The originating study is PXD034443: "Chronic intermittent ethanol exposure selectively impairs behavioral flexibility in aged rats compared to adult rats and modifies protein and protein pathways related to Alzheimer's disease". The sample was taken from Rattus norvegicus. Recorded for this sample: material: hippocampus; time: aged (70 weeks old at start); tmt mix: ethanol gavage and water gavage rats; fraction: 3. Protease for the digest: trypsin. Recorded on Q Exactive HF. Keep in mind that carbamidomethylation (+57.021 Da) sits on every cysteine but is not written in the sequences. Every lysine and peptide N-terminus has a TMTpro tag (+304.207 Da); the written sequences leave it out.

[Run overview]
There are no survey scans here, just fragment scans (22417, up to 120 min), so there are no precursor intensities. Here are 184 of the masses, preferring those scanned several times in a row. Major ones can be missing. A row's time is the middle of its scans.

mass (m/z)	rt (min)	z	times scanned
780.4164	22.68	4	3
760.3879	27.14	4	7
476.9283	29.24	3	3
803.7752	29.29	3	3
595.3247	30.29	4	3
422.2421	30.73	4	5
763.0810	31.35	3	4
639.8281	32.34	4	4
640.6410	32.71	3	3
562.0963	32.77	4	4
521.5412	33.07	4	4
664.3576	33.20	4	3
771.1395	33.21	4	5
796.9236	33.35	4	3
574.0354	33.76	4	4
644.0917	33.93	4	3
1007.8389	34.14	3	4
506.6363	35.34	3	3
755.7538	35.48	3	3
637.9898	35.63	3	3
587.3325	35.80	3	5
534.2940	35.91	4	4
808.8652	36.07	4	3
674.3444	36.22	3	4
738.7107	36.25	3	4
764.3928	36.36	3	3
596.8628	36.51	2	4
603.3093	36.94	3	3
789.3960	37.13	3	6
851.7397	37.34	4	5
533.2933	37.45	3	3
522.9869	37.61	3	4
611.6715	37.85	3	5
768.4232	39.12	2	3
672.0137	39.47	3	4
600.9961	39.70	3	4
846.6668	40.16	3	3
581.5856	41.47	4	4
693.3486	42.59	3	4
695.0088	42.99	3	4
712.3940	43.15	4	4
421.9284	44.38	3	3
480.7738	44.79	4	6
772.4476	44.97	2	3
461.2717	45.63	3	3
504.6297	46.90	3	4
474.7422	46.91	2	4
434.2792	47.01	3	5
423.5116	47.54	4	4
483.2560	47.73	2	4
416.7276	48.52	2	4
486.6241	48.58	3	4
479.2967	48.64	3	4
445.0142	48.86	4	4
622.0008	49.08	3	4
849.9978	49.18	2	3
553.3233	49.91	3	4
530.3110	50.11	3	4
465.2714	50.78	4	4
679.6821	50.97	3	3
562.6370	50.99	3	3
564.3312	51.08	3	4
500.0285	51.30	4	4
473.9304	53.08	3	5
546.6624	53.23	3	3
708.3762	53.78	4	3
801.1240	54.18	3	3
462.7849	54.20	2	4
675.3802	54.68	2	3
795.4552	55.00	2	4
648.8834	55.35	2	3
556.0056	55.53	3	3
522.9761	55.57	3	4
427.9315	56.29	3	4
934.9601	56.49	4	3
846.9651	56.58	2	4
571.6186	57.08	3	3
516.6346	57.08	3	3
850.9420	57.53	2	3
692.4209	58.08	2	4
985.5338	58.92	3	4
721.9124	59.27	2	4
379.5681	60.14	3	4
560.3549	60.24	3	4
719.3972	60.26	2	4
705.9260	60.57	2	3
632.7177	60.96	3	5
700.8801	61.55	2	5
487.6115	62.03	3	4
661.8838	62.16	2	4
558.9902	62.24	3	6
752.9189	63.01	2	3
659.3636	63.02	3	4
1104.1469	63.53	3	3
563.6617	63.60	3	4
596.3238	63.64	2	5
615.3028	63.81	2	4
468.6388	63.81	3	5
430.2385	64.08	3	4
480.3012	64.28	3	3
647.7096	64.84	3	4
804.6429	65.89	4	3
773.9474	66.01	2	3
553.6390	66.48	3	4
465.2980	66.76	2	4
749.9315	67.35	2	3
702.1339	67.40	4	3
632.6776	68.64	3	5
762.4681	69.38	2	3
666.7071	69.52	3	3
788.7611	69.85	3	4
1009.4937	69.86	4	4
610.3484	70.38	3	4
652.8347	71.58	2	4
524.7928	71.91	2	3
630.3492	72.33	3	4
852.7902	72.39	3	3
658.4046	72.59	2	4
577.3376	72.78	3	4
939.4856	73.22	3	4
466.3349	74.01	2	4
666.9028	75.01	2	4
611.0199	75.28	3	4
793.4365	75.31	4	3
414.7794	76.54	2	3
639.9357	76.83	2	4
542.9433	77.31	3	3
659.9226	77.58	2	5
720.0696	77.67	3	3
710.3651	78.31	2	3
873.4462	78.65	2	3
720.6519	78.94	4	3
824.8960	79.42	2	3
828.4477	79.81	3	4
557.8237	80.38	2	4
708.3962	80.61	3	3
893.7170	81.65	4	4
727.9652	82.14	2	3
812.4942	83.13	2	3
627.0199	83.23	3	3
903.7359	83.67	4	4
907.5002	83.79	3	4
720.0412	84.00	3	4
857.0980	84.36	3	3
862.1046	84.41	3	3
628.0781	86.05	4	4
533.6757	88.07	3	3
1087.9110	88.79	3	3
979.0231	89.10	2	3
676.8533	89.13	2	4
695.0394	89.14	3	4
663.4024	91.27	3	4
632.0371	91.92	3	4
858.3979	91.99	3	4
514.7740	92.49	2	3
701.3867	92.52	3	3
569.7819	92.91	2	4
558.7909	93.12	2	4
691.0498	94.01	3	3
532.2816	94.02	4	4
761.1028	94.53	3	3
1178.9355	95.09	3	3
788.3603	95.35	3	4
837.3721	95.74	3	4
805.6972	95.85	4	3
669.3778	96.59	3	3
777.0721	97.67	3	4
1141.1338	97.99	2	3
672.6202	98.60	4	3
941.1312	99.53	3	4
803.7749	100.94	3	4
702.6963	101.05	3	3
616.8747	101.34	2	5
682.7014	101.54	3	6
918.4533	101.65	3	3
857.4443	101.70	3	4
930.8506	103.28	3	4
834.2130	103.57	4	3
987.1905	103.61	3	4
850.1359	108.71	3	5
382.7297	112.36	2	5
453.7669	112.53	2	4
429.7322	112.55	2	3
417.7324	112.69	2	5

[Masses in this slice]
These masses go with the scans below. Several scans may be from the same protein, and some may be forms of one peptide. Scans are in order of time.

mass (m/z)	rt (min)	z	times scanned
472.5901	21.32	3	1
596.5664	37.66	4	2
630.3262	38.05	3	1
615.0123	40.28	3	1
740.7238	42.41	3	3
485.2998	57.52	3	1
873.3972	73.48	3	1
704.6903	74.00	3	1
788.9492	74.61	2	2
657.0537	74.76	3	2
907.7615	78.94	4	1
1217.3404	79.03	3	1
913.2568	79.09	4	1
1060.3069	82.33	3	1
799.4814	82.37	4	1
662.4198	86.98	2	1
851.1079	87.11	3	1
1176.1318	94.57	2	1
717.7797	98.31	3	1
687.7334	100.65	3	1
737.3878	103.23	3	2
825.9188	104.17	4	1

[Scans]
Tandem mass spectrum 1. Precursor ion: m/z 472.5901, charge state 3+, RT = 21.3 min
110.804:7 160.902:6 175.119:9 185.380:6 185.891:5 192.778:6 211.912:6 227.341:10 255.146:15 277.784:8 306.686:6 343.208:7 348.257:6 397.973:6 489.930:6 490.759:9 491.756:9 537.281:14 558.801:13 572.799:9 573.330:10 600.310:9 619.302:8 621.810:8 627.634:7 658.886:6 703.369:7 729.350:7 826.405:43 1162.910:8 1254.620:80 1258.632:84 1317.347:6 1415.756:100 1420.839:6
Annotation:
ion	m/z
y1	175.12
y2-NH3	255.15
y3	343.21
y8++	491.76
b6++	537.28
b7++	572.80
b2-NH3	573.33
y5	600.31
y6	729.35
y7	826.41
precursor	1415.76
Call: ERPEEQAPR
Assignment confidence: 0.99
Source protein: Ryanodine receptor 2 (Ryr2, B0LPN4)

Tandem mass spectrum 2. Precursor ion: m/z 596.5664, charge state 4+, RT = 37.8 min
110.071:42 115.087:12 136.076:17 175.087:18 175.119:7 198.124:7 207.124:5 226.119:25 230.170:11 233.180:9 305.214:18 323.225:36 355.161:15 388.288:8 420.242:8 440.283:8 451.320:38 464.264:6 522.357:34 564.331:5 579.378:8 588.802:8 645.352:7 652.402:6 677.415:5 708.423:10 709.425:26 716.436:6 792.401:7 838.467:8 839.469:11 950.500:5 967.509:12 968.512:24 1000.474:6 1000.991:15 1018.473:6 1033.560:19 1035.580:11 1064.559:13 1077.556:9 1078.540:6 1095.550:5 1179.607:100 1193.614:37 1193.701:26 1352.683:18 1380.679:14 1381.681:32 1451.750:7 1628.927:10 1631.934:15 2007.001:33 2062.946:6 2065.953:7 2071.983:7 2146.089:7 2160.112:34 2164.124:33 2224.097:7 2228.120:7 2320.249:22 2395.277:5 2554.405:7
Annotation: no assignments
Call: none found

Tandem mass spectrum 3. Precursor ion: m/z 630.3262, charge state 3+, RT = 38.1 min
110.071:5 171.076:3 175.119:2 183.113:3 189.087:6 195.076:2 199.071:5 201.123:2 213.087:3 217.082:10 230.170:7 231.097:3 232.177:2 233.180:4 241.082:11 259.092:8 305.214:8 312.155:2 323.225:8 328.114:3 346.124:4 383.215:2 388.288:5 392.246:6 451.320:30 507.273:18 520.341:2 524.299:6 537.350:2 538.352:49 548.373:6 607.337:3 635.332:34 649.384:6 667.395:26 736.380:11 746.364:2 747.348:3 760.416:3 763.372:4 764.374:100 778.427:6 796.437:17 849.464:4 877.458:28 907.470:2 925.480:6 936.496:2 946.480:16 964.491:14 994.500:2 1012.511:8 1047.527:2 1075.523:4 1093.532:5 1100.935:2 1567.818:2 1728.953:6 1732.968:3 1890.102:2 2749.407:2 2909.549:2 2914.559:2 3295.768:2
Annotation:
ion	m/z
int(LS-H2O)	183.11
int(SE-CO)	189.09
int(SE-H2O)	199.07
int(LS)	201.12
int(SE)	217.08
int(EE-CO)	231.10
int(EE-H2O)	241.08
int(EE)	259.09
tag ion	305.21
int(SEE-H2O)	328.11
int(SEE)	346.12
b1	392.25
y1	451.32
b2	507.27
y2-H2O	520.34
y2	538.35
a3	607.34
b3	635.33
y3-H2O	649.38
y3	667.40
a4	736.38
b4-H2O	746.36
b4-NH3	747.35
b4	764.37
y4-H2O	778.43
y4	796.44
a5	849.46
b5	877.46
y5-H2O	907.47
y5	925.48
a6	936.50
b6-H2O	946.48
b6	964.49
y6-H2O	994.50
y6	1012.51
b7-H2O	1075.52
b7	1093.53
Call: SDQELSEEESK
Assignment confidence: 0.99
Source protein: Sacsin (Sacs, D4A1D3)

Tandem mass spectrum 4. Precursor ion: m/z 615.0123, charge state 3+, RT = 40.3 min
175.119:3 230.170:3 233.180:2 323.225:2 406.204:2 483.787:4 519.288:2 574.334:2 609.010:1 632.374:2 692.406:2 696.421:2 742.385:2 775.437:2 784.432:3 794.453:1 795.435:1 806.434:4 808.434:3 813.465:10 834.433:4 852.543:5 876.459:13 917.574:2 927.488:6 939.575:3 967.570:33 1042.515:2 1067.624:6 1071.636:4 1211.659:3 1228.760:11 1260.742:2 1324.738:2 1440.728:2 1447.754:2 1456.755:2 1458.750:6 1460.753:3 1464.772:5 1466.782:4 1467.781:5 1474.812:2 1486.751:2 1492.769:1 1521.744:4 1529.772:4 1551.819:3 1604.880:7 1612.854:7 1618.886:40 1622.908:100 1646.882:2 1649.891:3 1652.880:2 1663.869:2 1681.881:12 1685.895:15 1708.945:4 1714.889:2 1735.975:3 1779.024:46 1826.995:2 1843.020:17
Annotation:
ion	m/z
y1	175.12
y4	406.20
y5	519.29
precursor-H2O+++	609.01
y6	632.37
b2	852.54
y8	876.46
y9-CH4SO	927.49
a3	939.58
b3	967.57
y10-CH4SO	1042.52
b5	1211.66
b6-CH4SO	1260.74
b6	1324.74
precursor	1843.02
Call: KDDPM(ox)LLSSGR
Assignment confidence: 0.99
Source protein: Protein-L-isoaspartate(D-aspartate) O-methyltransferase (Pcmt1, P22062)

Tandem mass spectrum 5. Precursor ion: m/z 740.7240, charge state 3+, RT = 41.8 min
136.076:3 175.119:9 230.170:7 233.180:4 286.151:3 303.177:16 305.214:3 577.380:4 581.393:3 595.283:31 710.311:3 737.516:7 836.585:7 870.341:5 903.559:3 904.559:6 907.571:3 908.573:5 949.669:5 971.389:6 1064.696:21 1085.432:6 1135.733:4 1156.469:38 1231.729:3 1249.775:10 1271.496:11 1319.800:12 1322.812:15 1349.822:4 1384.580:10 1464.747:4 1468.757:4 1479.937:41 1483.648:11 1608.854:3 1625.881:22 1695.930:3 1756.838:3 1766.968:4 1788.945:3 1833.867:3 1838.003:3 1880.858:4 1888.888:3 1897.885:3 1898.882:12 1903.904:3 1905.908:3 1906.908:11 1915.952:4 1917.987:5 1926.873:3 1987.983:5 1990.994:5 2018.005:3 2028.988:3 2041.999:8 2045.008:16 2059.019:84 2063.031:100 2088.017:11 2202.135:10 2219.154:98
Annotation:
ion	m/z
immonium Y	136.08
y1	175.12
y2-NH3	286.15
y2	303.18
tag ion	305.21
y4	595.28
y5	710.31
b1	737.52
b2	836.59
y6	870.34
b3	949.67
y7	971.39
b4	1064.70
y8	1085.43
b5	1135.73
y9	1156.47
b6	1249.78
y10	1271.50
y11	1384.58
y12	1483.65
b9-NH3	1608.85
b9	1625.88
b10	1788.95
b11	1917.99
Call: KVLDANTCDYEQR
Assignment confidence: 0.99
Source protein: MAP/microtubule affinity-regulating kinase 3 (Mark3, Q8VHF0) (or a close relative)

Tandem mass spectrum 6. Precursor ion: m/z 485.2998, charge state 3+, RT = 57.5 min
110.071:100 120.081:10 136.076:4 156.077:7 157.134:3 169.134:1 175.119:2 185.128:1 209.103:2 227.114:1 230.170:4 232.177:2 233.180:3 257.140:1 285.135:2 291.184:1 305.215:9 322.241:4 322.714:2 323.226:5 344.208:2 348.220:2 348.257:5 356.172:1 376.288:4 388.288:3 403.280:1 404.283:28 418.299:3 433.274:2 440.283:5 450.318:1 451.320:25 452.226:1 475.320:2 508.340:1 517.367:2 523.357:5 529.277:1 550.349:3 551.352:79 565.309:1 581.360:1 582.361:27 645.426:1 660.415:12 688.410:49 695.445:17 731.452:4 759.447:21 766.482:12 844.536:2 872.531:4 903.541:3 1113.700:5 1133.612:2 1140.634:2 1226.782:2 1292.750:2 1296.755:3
Annotation:
ion	m/z
immonium H	110.07
immonium F	120.08
int(AL-CO)	157.13
int(AL)	185.13
int(HA)	209.10
int(FH-CO)	257.14
int(FH)	285.14
tag ion	305.22
int(FHA)	356.17
a1	376.29
b1	404.28
y1	451.32
a2	523.36
b2	551.35
y2	582.36
a3	660.42
b3	688.41
y3	695.45
a4	731.45
b4	759.45
y4	766.48
a5	844.54
b5	872.53
y5	903.54
Call: VFHALMK
Assignment confidence: 0.99
Source protein: Sacsin (Sacs, D4A1D3)

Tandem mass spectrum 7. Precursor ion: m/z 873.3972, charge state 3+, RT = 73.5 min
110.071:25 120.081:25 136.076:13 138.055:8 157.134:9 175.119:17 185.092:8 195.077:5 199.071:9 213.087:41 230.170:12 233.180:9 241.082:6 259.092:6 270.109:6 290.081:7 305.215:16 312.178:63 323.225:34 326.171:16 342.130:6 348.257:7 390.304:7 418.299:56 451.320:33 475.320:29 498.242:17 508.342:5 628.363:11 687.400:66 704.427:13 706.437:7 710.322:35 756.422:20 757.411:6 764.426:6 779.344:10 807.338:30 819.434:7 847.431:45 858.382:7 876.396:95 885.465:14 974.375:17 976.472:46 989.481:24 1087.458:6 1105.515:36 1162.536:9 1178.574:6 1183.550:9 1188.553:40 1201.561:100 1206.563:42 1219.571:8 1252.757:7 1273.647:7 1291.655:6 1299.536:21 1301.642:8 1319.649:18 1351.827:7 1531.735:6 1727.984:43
Annotation:
ion	m/z
immonium H	110.07
y1	175.12
int(PD-CO)	185.09
int(PD)	213.09
int(EE-H2O)	241.08
int(EE)	259.09
int(GPD)	270.11
int(CE)	290.08
tag ion	305.22
y2	312.18
int(LPD)	326.17
a1	390.30
b1	418.30
b2	475.32
y4	498.24
b4	687.40
y6	710.32
y7-H3PO4	779.34
a5	819.43
b5	847.43
y8-H3PO4	876.40
y8	974.38
b6	976.47
y9-H3PO4	989.48
y9	1087.46
b7	1105.52
a8	1178.57
b8-H2O	1188.55
y11-H3PO4	1201.56
b8	1206.56
a9	1291.66
y11	1299.54
b9-H2O	1301.64
b9	1319.65
b11	1531.74
Call: IGPDCEETLPDLPS(ph)PDADHR
Assignment confidence: 0.99
Source protein: Centromere/kinetochore protein zw10 homolog (Zw10, Q4V8C2)

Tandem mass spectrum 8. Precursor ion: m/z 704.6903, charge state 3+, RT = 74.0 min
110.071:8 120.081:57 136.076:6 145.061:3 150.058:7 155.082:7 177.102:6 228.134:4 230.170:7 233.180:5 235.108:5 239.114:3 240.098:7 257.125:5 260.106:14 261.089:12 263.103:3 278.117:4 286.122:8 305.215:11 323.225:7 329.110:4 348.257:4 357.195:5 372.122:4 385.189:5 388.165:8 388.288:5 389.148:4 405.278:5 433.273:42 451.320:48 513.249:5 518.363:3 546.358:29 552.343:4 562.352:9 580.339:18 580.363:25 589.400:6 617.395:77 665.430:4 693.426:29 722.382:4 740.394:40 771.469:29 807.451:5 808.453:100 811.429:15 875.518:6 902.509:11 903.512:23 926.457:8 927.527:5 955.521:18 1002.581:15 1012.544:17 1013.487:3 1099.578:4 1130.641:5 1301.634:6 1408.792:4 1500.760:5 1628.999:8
Annotation:
ion	m/z
immonium F	120.08
int(GS)	145.06
int(DF-CO)	235.11
int(DF)	263.10
tag ion	305.22
a1	405.28
b1	433.27
y1	451.32
a2	552.34
y2-H2O	562.35
b2	580.34
y2	580.36
a3	665.43
b3	693.43
y3-H2O	722.38
y3	740.39
b4	808.45
y4	811.43
y5	926.46
a5	927.53
b5	955.52
b6	1012.54
y6	1013.49
b7	1099.58
b9	1301.63
Call: QFLDFGSSN(deam)ACEK
Assignment confidence: 0.99
Source protein: [Pyruvate dehydrogenase (acetyl-transferring)] kinase isozyme 2, mitochondrial (Pdk2, Q64536)

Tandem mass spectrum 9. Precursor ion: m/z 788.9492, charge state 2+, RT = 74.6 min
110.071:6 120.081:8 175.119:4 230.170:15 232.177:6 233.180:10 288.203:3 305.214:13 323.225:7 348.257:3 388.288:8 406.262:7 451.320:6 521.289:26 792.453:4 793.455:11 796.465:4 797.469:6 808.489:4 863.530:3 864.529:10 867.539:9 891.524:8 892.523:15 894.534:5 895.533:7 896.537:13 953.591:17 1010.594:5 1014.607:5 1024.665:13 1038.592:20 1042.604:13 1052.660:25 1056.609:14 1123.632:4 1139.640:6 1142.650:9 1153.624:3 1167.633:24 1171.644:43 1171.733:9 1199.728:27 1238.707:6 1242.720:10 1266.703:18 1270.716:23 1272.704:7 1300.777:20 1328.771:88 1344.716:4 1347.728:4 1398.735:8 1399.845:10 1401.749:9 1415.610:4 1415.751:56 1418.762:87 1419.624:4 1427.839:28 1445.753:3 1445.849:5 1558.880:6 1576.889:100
Annotation:
ion	m/z
immonium F	120.08
tag ion	305.21
b1	406.26
b2	521.29
int(KVFE)	808.49
b3	953.59
a4	1024.67
y6-H2O	1038.59
b4	1052.66
y6	1056.61
y7-H2O	1153.62
y7	1171.64
a5	1171.73
b5	1199.73
a6	1300.78
b6	1328.77
a7	1399.85
b7	1427.84
precursor	1576.89
Call: TDKVFEVM
Assignment confidence: 0.99
Source protein: Protein-L-isoaspartate(D-aspartate) O-methyltransferase (Pcmt1, P22062)

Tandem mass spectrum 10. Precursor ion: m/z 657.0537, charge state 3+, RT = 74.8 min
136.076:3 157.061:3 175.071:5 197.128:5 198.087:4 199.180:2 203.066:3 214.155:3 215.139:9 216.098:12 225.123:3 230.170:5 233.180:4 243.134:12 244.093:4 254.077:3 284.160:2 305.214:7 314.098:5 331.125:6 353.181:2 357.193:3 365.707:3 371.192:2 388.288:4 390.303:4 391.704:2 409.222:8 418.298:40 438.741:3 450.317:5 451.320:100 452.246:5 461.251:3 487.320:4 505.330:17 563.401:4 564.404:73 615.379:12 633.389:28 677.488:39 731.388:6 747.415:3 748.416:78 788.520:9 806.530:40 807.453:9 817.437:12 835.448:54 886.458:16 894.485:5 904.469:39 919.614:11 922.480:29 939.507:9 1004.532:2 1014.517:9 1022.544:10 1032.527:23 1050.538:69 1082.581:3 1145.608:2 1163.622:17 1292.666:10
Annotation:
ion	m/z
int(SS-H2O)	157.06
int(SS)	175.07
int(SQ-H2O)	198.09
int(DS)	203.07
int(IE-CO)	215.14
int(SQ)	216.10
int(IE-H2O)	225.12
int(IE)	243.13
int(QD)	244.09
tag ion	305.21
int(SQD)	331.13
int(QIE-H2O)	353.18
int(QIE)	371.19
a1	390.30
b1	418.30
y1	451.32
b2-H2O	487.32
b2	505.33
y2	564.40
b3-H2O	615.38
b3	633.39
y3	677.49
b4-NH3	731.39
b4	748.42
y4-H2O	788.52
y4	806.53
a5	807.45
b5-H2O	817.44
b5	835.45
a6	894.49
b6-H2O	904.47
y5	919.61
b6	922.48
a7	1022.54
b7-H2O	1032.53
b7	1050.54
b8-H2O	1145.61
b8	1163.62
b9	1292.67
Call: LSQDSSQIELLK
Assignment confidence: 0.99
Source protein: Ryanodine receptor 2 (Ryr2, B0LPN4)

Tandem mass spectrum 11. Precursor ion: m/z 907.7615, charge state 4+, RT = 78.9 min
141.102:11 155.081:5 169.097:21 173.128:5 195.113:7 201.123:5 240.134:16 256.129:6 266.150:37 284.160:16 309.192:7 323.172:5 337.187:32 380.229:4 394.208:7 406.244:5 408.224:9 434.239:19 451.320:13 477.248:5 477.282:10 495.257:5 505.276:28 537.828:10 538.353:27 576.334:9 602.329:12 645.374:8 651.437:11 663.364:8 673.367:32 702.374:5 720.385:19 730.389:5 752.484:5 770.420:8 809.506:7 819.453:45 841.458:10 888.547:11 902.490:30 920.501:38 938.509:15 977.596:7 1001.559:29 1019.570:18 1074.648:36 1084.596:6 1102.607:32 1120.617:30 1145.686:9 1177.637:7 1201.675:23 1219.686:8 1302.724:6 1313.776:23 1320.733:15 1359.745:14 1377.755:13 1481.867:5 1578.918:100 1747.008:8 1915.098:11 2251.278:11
Annotation:
ion	m/z
int(PA-CO)	141.10
int(GP)	155.08
int(PA)	169.10
int(VT-CO)	173.13
int(PP)	195.11
int(VT)	201.12
int(PAA)	240.13
int(TGP)	256.13
int(PPA)	266.15
int(GPPA)	323.17
int(PPAA)	337.19
int(PAAPA)	408.22
int(PPAAP)	434.24
y1	451.32
int(PPAAPA)	505.28
y8++	537.83
y2	538.35
b3	576.33
y3	651.44
b4	663.36
b5-H2O	702.37
b5	720.39
y4	752.48
y5	809.51
b6	819.45
y6-H2O	888.55
b7-H2O	902.49
b7	920.50
y7	977.60
b8-H2O	1001.56
b8	1019.57
y8	1074.65
b9-H2O	1102.61
b9	1120.62
y9	1145.69
b10-H2O	1201.68
b10	1219.69
b11-H2O	1302.72
y11	1313.78
b11	1320.73
b12-H2O	1359.75
b12	1377.76
y13	1481.87
y14	1578.92
y16	1747.01
y18	1915.10
y22	2251.28
Call: EAASGVTVTVTGPPAAPAPAPPAPAAPAPGTLSK
Assignment confidence: 0.99
Source protein: Voltage-dependent calcium channel gamma-8 subunit (Cacng8, Q8VHW5)

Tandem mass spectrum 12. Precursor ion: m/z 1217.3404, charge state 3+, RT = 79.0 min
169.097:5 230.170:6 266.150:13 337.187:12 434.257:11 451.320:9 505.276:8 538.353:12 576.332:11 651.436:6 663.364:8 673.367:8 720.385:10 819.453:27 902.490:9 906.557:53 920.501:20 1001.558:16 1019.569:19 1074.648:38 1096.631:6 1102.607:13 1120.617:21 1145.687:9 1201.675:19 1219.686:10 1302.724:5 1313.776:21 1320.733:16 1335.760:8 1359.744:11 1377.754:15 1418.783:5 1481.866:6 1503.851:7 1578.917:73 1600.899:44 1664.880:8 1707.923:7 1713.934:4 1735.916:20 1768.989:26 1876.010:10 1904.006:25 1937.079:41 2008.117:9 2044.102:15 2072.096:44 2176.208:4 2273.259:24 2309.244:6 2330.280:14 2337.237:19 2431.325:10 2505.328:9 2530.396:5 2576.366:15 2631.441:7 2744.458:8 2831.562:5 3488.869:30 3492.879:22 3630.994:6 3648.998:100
Annotation: no assignments
Call: no reliable match

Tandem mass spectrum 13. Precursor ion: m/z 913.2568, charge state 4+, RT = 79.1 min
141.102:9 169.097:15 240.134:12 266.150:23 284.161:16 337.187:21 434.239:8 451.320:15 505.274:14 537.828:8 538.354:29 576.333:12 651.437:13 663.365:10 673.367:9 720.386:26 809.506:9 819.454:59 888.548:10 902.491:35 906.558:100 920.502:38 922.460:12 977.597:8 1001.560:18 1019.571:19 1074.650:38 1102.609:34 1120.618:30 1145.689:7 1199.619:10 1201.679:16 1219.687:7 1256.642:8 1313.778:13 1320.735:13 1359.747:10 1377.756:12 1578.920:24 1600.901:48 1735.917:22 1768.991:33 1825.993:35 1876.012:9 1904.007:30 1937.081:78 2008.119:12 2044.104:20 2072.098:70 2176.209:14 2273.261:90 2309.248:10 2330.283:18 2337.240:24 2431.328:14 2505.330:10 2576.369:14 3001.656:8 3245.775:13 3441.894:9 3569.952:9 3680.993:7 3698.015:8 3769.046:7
Annotation: no assignments
Call: not identified

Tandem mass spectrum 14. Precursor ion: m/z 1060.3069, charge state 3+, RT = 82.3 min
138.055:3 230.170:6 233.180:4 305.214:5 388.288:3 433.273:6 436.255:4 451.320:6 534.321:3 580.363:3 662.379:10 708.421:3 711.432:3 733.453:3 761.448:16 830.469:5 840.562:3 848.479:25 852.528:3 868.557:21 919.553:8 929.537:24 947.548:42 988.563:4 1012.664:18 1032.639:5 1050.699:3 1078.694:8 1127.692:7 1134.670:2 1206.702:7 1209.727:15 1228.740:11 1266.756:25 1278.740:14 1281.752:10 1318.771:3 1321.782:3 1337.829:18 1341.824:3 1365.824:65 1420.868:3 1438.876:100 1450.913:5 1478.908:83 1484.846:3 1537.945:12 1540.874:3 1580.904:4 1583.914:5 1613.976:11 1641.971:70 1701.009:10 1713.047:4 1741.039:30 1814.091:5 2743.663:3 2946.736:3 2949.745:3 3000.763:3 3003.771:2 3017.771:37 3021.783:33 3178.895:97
Annotation:
ion	m/z
tag ion	305.21
b1	436.26
y1	451.32
y2	580.36
y7-NH3++	711.43
a2	840.56
b2	868.56
b11++	919.55
int(PLTDKE)	988.56
y3	1012.66
a4	1050.70
b4	1078.69
y4	1127.69
b5	1209.73
y5	1228.74
b6	1266.76
a7	1337.83
y6	1341.82
b7	1365.82
y7-H2O	1420.87
y7	1438.88
a8	1450.91
b8	1478.91
y8	1537.95
a9	1613.98
b9	1641.97
y9	1701.01
a10	1713.05
b10	1741.04
y10	1814.09
y16	2743.66
precursor	3178.90
Call: MKPLMGVIYVPLTDKEK
Assignment confidence: 0.99
Source protein: Protein-L-isoaspartate(D-aspartate) O-methyltransferase (Pcmt1, P22062)

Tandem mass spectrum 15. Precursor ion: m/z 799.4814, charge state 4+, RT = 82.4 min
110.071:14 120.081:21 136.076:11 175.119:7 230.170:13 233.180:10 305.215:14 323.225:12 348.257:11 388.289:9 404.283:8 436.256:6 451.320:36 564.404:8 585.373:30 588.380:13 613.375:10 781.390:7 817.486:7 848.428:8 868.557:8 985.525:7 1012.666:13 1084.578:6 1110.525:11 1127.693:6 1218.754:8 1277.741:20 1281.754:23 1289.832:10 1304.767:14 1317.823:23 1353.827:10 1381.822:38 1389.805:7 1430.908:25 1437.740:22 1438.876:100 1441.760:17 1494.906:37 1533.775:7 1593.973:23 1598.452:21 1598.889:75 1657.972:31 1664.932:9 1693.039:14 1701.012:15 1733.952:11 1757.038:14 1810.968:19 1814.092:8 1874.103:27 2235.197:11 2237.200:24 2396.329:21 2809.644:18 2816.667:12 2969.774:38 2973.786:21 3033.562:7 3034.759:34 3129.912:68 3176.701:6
Compared with scan 14, this peptide measures about 16.00 Da heavier. Shared peaks include that scan's b1, b2, y1, y3, y4, y7, y9 and y10. Shifted by that mass: scan 14's b7 to 1381.82, b8 to 1494.91, b9 to 1657.97, b10 to 1757.04.
Annotation:
ion	m/z
immonium Y	136.08
tag ion	305.22
b1	436.26
y1	451.32
b5++	613.38
b2	868.56
y3	1012.67
y4	1127.69
b6-CH4SO	1218.75
b7-CH4SO	1317.82
a7	1353.83
b7	1381.82
b8-CH4SO	1430.91
y7	1438.88
b8	1494.91
b9-CH4SO	1593.97
b9	1657.97
b10-CH4SO	1693.04
y9	1701.01
b10	1757.04
y10	1814.09
Call: MKPLM(ox)GVIYVPLTDKEK
Assignment confidence: 0.99
Source protein: Protein-L-isoaspartate(D-aspartate) O-methyltransferase (Pcmt1, P22062)

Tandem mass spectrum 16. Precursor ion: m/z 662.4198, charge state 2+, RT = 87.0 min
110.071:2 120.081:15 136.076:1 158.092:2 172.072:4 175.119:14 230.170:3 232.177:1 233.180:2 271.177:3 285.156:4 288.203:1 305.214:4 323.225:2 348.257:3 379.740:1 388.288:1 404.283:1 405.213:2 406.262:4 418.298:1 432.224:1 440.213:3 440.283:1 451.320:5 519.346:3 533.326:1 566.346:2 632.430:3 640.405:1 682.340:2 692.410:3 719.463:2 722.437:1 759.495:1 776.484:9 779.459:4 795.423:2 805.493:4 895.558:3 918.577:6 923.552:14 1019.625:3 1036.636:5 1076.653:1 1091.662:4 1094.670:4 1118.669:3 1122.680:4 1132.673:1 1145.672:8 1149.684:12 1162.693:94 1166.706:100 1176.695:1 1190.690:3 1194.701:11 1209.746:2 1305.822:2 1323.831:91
Annotation:
ion	m/z
immonium F	120.08
y1-NH3	158.09
y1	175.12
y2-NH3	271.18
y2	288.20
tag ion	305.21
b1	406.26
b2	519.35
b3	632.43
y6	692.41
b4	719.46
b5	776.48
y7	805.49
a6	895.56
y8	918.58
b6	923.55
b7	1036.64
precursor	1323.83
Call: TILSGFIIR
Assignment confidence: 0.99
Source protein: H(+)/Cl(-) exchange transporter 3 (Clcn3, P51792) (or a close relative)

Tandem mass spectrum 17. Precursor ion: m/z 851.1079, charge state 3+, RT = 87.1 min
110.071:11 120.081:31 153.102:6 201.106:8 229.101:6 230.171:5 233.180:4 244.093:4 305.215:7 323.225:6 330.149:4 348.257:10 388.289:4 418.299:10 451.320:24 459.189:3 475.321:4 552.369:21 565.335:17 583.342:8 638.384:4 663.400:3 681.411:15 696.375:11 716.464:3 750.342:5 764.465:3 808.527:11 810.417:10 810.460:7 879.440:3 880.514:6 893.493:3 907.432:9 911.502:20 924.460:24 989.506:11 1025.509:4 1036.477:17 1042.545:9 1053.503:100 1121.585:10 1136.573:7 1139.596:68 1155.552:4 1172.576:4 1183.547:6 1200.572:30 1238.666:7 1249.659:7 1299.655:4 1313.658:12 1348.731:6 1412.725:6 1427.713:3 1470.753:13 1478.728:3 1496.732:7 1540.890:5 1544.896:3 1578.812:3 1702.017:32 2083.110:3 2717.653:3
Annotation:
ion	m/z
immonium F	120.08
int(PM-CO)	201.11
int(PM)	229.10
int(NE)	244.09
tag ion	305.22
int(PMT)	330.15
b1	418.30
y1	451.32
int(PMTE)	459.19
y2	552.37
b2	565.34
y3-H2O	663.40
y3	681.41
b3	696.38
b4	810.42
y4	810.46
y5-H2O	893.49
b5-NH3	907.43
y5	911.50
b5	924.46
b6-CH4SO	989.51
y6-NH3	1025.51
b6-NH3	1036.48
y6	1042.55
b6	1053.50
y7-H2O	1121.59
b7-CH4SO	1136.57
y7	1139.60
a7	1172.58
b7-NH3	1183.55
b7	1200.57
y8	1238.67
b8-CH4SO	1249.66
b8	1313.66
b9-CH4SO	1348.73
b9	1412.73
Call: LM(ox)MNNEFIVPMTEETK
Assignment confidence: 0.98
Source protein: Ryanodine receptor 2 (Ryr2, B0LPN4)

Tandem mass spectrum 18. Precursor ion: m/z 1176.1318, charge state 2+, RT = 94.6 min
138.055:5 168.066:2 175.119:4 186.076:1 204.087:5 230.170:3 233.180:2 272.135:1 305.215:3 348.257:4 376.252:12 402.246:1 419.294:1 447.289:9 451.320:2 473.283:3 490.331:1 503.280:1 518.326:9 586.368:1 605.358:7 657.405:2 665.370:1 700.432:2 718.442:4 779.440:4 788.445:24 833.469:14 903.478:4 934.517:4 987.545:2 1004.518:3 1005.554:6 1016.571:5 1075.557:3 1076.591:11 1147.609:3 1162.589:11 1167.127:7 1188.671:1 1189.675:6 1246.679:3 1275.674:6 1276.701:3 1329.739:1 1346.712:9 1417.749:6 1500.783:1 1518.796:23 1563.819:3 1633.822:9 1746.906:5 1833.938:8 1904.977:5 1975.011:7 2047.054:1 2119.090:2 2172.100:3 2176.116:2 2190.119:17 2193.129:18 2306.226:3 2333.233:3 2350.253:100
Annotation:
ion	m/z
y1	175.12
y2-NH3	272.14
tag ion	305.22
a1	348.26
b1	376.25
y3	402.25
a2	419.29
b2	447.29
y4	473.28
a3	490.33
b3	518.33
y5	586.37
b4	605.36
y6	657.41
b5-H2O	700.43
b5	718.44
y7	788.45
b6	833.47
y8	903.48
b7	934.52
b8-H2O	987.55
y9	1004.52
b8	1005.55
y10	1075.56
b9	1076.59
y11	1162.59
precursor-H2O++	1167.13
b10	1189.68
y12	1275.67
b11	1276.70
b12-H2O	1329.74
y13	1346.71
y14	1417.75
y15-H2O	1500.78
y15	1518.80
b14	1563.82
y16	1633.82
y17	1746.91
y18	1833.94
y19	1904.98
Call: AAASLDTAALSATDMALALNR
Assignment confidence: 0.99
Source protein: Ryanodine receptor 2 (Ryr2, B0LPN4)

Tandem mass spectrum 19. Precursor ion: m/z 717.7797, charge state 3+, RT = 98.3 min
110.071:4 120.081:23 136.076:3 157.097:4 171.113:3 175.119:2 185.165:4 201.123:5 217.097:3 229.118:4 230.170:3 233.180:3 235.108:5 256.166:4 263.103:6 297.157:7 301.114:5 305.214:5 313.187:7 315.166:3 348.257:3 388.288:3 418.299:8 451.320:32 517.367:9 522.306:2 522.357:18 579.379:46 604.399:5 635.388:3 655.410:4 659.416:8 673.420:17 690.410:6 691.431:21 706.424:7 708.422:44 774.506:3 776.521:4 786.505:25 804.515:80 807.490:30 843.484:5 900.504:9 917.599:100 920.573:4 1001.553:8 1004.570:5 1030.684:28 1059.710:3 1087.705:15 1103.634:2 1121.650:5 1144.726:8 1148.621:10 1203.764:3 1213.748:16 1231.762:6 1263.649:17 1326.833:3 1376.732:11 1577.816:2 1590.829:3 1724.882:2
Annotation:
ion	m/z
int(LG)	171.11
int(SL)	201.12
int(VE)	229.12
tag ion	305.21
int(LGGS)	315.17
b1	418.30
y1	451.32
b2	517.37
y2	522.36
y3	579.38
b3	604.40
b4-H2O	673.42
y4-H2O	690.41
b4	691.43
y4	708.42
a5	776.52
b5-H2O	786.51
b5	804.52
y5	807.49
b6	917.60
y6	920.57
b7	1030.68
a8	1059.71
b8	1087.71
y9-H2O	1103.63
y9	1121.65
b9	1144.73
a10	1203.76
b10-H2O	1213.75
b10	1231.76
b11-H2O	1326.83
Call: IVSSLLLGGSLVEGAK
Assignment confidence: 0.99
Source protein: Ryanodine receptor 2 (Ryr2, B0LPN4)

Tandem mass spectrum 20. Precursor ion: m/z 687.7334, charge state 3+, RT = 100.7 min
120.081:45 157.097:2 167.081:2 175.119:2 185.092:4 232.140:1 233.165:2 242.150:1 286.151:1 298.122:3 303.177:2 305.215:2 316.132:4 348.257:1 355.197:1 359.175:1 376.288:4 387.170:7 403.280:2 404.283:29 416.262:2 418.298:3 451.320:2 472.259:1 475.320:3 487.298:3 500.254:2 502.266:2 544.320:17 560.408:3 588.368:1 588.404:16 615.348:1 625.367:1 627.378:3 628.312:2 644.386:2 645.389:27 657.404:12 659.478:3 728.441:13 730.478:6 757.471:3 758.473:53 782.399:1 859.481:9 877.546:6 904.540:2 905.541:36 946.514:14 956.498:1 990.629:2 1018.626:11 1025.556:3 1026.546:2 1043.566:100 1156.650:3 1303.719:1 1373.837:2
Annotation:
ion	m/z
immonium F	120.08
int(PS-CO)	157.10
int(PS-H2O)	167.08
y1	175.12
int(PS)	185.09
y2	232.14
int(AIG)	242.15
y3-NH3	286.15
int(PSM-H2O)	298.12
y3	303.18
tag ion	305.22
int(PSM)	316.13
int(PSGL)	355.20
a1	376.29
int(PSMA)	387.17
b1	404.28
y4	416.26
y5	487.30
int(PSMAI)	500.25
int(PSGLF)	502.27
y6	544.32
b3	588.37
int(PSGLFI)	615.35
b4-H2O	627.38
b4	645.39
y7	657.40
y8	728.44
a5	730.48
b5	758.47
y9	859.48
a6	877.55
b6	905.54
y10	946.51
a7	990.63
b7	1018.63
y11-H2O	1025.56
y11-NH3	1026.55
y11	1043.57
y12	1156.65
y13	1303.72
Call: VPSGLFIPSMAIGAIAGR
Assignment confidence: 0.99
Source protein: H(+)/Cl(-) exchange transporter 3 (Clcn3, P51792)

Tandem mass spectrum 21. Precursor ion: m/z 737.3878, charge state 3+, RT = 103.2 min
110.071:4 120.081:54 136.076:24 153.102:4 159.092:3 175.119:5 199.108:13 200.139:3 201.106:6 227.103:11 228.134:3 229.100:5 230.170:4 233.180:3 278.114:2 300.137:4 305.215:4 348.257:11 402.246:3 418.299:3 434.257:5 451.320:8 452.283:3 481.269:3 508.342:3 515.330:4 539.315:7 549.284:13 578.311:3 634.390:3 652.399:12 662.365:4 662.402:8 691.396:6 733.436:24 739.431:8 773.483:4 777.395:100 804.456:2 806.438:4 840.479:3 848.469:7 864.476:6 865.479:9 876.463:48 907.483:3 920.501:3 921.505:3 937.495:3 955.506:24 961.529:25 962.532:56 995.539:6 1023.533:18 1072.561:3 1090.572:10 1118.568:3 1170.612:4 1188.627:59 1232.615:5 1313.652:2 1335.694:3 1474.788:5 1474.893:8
Annotation:
ion	m/z
immonium F	120.08
y1	175.12
int(PE-CO)	199.11
int(LN-CO)	200.14
int(PM-CO)	201.11
int(PE)	227.10
int(LN)	228.13
int(PM)	229.10
int(PMA)	300.14
tag ion	305.22
y3	402.25
b1	434.26
y8++	481.27
y4	515.33
b2	549.28
b3	662.37
y5	662.40
y6	733.44
b4	777.40
a5	848.47
y7	864.48
b5	876.46
y8	961.53
a6	995.54
b6	1023.53
y9-H2O	1072.56
y9	1090.57
Call: EDLDVFPEPMAFLNLR
Assignment confidence: 0.99
Source protein: Up-regulator of cell proliferation (Urgcp, A0A8I6AE57)

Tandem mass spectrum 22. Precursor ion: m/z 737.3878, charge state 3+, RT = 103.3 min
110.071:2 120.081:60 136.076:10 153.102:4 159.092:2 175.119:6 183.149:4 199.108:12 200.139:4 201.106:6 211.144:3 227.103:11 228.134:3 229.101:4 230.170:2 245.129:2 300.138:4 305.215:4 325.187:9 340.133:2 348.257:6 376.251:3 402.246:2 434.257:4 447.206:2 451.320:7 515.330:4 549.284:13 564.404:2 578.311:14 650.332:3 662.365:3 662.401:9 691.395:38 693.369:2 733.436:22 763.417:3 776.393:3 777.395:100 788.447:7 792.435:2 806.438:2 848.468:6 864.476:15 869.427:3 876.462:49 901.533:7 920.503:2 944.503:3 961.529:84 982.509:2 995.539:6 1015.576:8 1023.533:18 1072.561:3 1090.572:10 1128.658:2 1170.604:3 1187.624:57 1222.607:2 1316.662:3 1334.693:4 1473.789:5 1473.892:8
Same precursor as scan 21 and at about the same time. Shared peaks include that scan's y1, y3, y4, y5, y6, y7, y8 and y9.
Annotation:
ion	m/z
immonium F	120.08
y1	175.12
int(PE-CO)	199.11
int(LN-CO)	200.14
int(PM-CO)	201.11
int(PE)	227.10
int(LN)	228.13
int(PM)	229.10
int(FP)	245.13
int(PMA)	300.14
tag ion	305.22
y3	402.25
b1	434.26
int(PMAF)	447.21
y4	515.33
b2	549.28
b3	662.37
y5	662.40
y6	733.44
b4	777.40
a5	848.47
y7	864.48
b5	876.46
y8-NH3	944.50
y8	961.53
a6	995.54
b6	1023.53
y9-H2O	1072.56
y9	1090.57
y10-NH3	1170.60
y10	1187.62
y11	1334.69
Call: EDLDVFPEPMAFLNLR
Assignment confidence: 0.99
Source protein: Up-regulator of cell proliferation (Urgcp, A0A8I6AE57)
Likely also present: ETDLLLDDSLVSLFGNR, 3+, precursor 737.73. Ions: b3 650.33, y6 693.37, b4 763.42, y7 792.44, y11 1222.61

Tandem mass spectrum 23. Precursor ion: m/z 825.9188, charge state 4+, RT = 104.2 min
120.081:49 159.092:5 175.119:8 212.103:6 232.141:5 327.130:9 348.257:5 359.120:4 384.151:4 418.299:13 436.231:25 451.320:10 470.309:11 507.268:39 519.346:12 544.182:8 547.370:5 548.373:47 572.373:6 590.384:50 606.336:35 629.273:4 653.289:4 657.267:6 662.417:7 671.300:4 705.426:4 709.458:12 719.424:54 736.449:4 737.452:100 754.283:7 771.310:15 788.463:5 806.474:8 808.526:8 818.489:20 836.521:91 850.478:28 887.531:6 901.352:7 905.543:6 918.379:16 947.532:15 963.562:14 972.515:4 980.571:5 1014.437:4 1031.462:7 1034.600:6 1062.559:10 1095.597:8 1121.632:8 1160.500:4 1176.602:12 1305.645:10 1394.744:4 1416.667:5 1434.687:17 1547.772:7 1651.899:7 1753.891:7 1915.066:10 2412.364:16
Annotation:
ion	m/z
immonium F	120.08
y1	175.12
int(PN)	212.10
y2	232.14
int(PND)	327.13
int(END)	359.12
int(PNDG)	384.15
b1	418.30
y4	436.23
y5	507.27
b2	519.35
int(PNDGC)	544.18
b3-H2O	572.37
b3	590.38
y6	606.34
int(PNDGCL)	657.27
a4	709.46
y7	719.42
b4	737.45
a5	808.53
y8	818.49
b5	836.52
y9	947.53
y10	1062.56
y11	1176.60
y12	1305.65
y13-H2O	1416.67
y13	1434.69
y14	1547.77
b13	1753.89
Call: ITAFVPNDGCLNFIEENDEVLVAGFGR
Assignment confidence: 0.99
Source protein: Small ribosomal subunit protein uS12 (Rps23, P62268)

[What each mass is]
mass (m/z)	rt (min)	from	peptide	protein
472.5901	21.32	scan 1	ERPEEQAPR	Ryr2
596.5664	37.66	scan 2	unknown	-
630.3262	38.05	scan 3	SDQELSEEESK	Sacs
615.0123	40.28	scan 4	KDDPM(ox)LLSSGR	Pcmt1
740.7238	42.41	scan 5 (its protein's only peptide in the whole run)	KVLDANTCDYEQR	Mark3 (or a close relative) (rests on one peptide)
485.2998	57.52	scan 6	VFHALMK	Sacs
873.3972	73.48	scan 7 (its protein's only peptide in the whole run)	IGPDCEETLPDLPS(ph)PDADHR	Zw10 (rests on one peptide)
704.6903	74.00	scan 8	QFLDFGSSN(deam)ACEK	Pdk2
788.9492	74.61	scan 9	TDKVFEVM	Pcmt1
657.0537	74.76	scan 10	LSQDSSQIELLK	Ryr2
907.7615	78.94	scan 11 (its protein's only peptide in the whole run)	EAASGVTVTVTGPPAAPAPAPPAPAAPAPGTLSK	Cacng8 (rests on one peptide)
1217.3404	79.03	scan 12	unknown	-
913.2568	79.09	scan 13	unknown	-
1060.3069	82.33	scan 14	MKPLMGVIYVPLTDKEK	Pcmt1
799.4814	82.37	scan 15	MKPLM(ox)GVIYVPLTDKEK	Pcmt1
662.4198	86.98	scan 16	TILSGFIIR	Clcn3 (or a close relative)
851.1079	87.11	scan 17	LM(ox)MNNEFIVPMTEETK	Ryr2
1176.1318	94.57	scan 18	AAASLDTAALSATDMALALNR	Ryr2
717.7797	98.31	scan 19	IVSSLLLGGSLVEGAK	Ryr2
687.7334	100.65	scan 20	VPSGLFIPSMAIGAIAGR	Clcn3
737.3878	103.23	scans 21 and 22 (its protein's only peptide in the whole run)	EDLDVFPEPMAFLNLR	Urgcp (rests on one peptide)
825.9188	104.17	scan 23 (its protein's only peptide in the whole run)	ITAFVPNDGCLNFIEENDEVLVAGFGR	Rps23 (rests on one peptide)

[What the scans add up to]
- Scans 1, 10, 17, 18 and 19: 5 peptides of Ryanodine receptor 2 (Ryr2, B0LPN4). These scans cover residues 1713-1728, 2490-2510, 3946-3957, 4212-4220 and 4296-4311 of its 4955 residues.
- Scans 3 and 6: 2 peptides of Sacsin (Sacs, D4A1D3). These scans cover residues 1353-1363 and 3330-3336 of its 4590 residues.
- Scans 4, 9, 14 and 15: 3 peptides of Protein-L-isoaspartate(D-aspartate) O-methyltransferase (Pcmt1, P22062). These scans cover residues 25-32, 125-135 and 205-221 of its 227 residues.
- Scans 16 and 20: 2 peptides of H(+)/Cl(-) exchange transporter 3 (Clcn3, P51792). These scans cover residues 246-254 and 522-539 of its 818 residues. 1 of the peptides could also come from a close relative.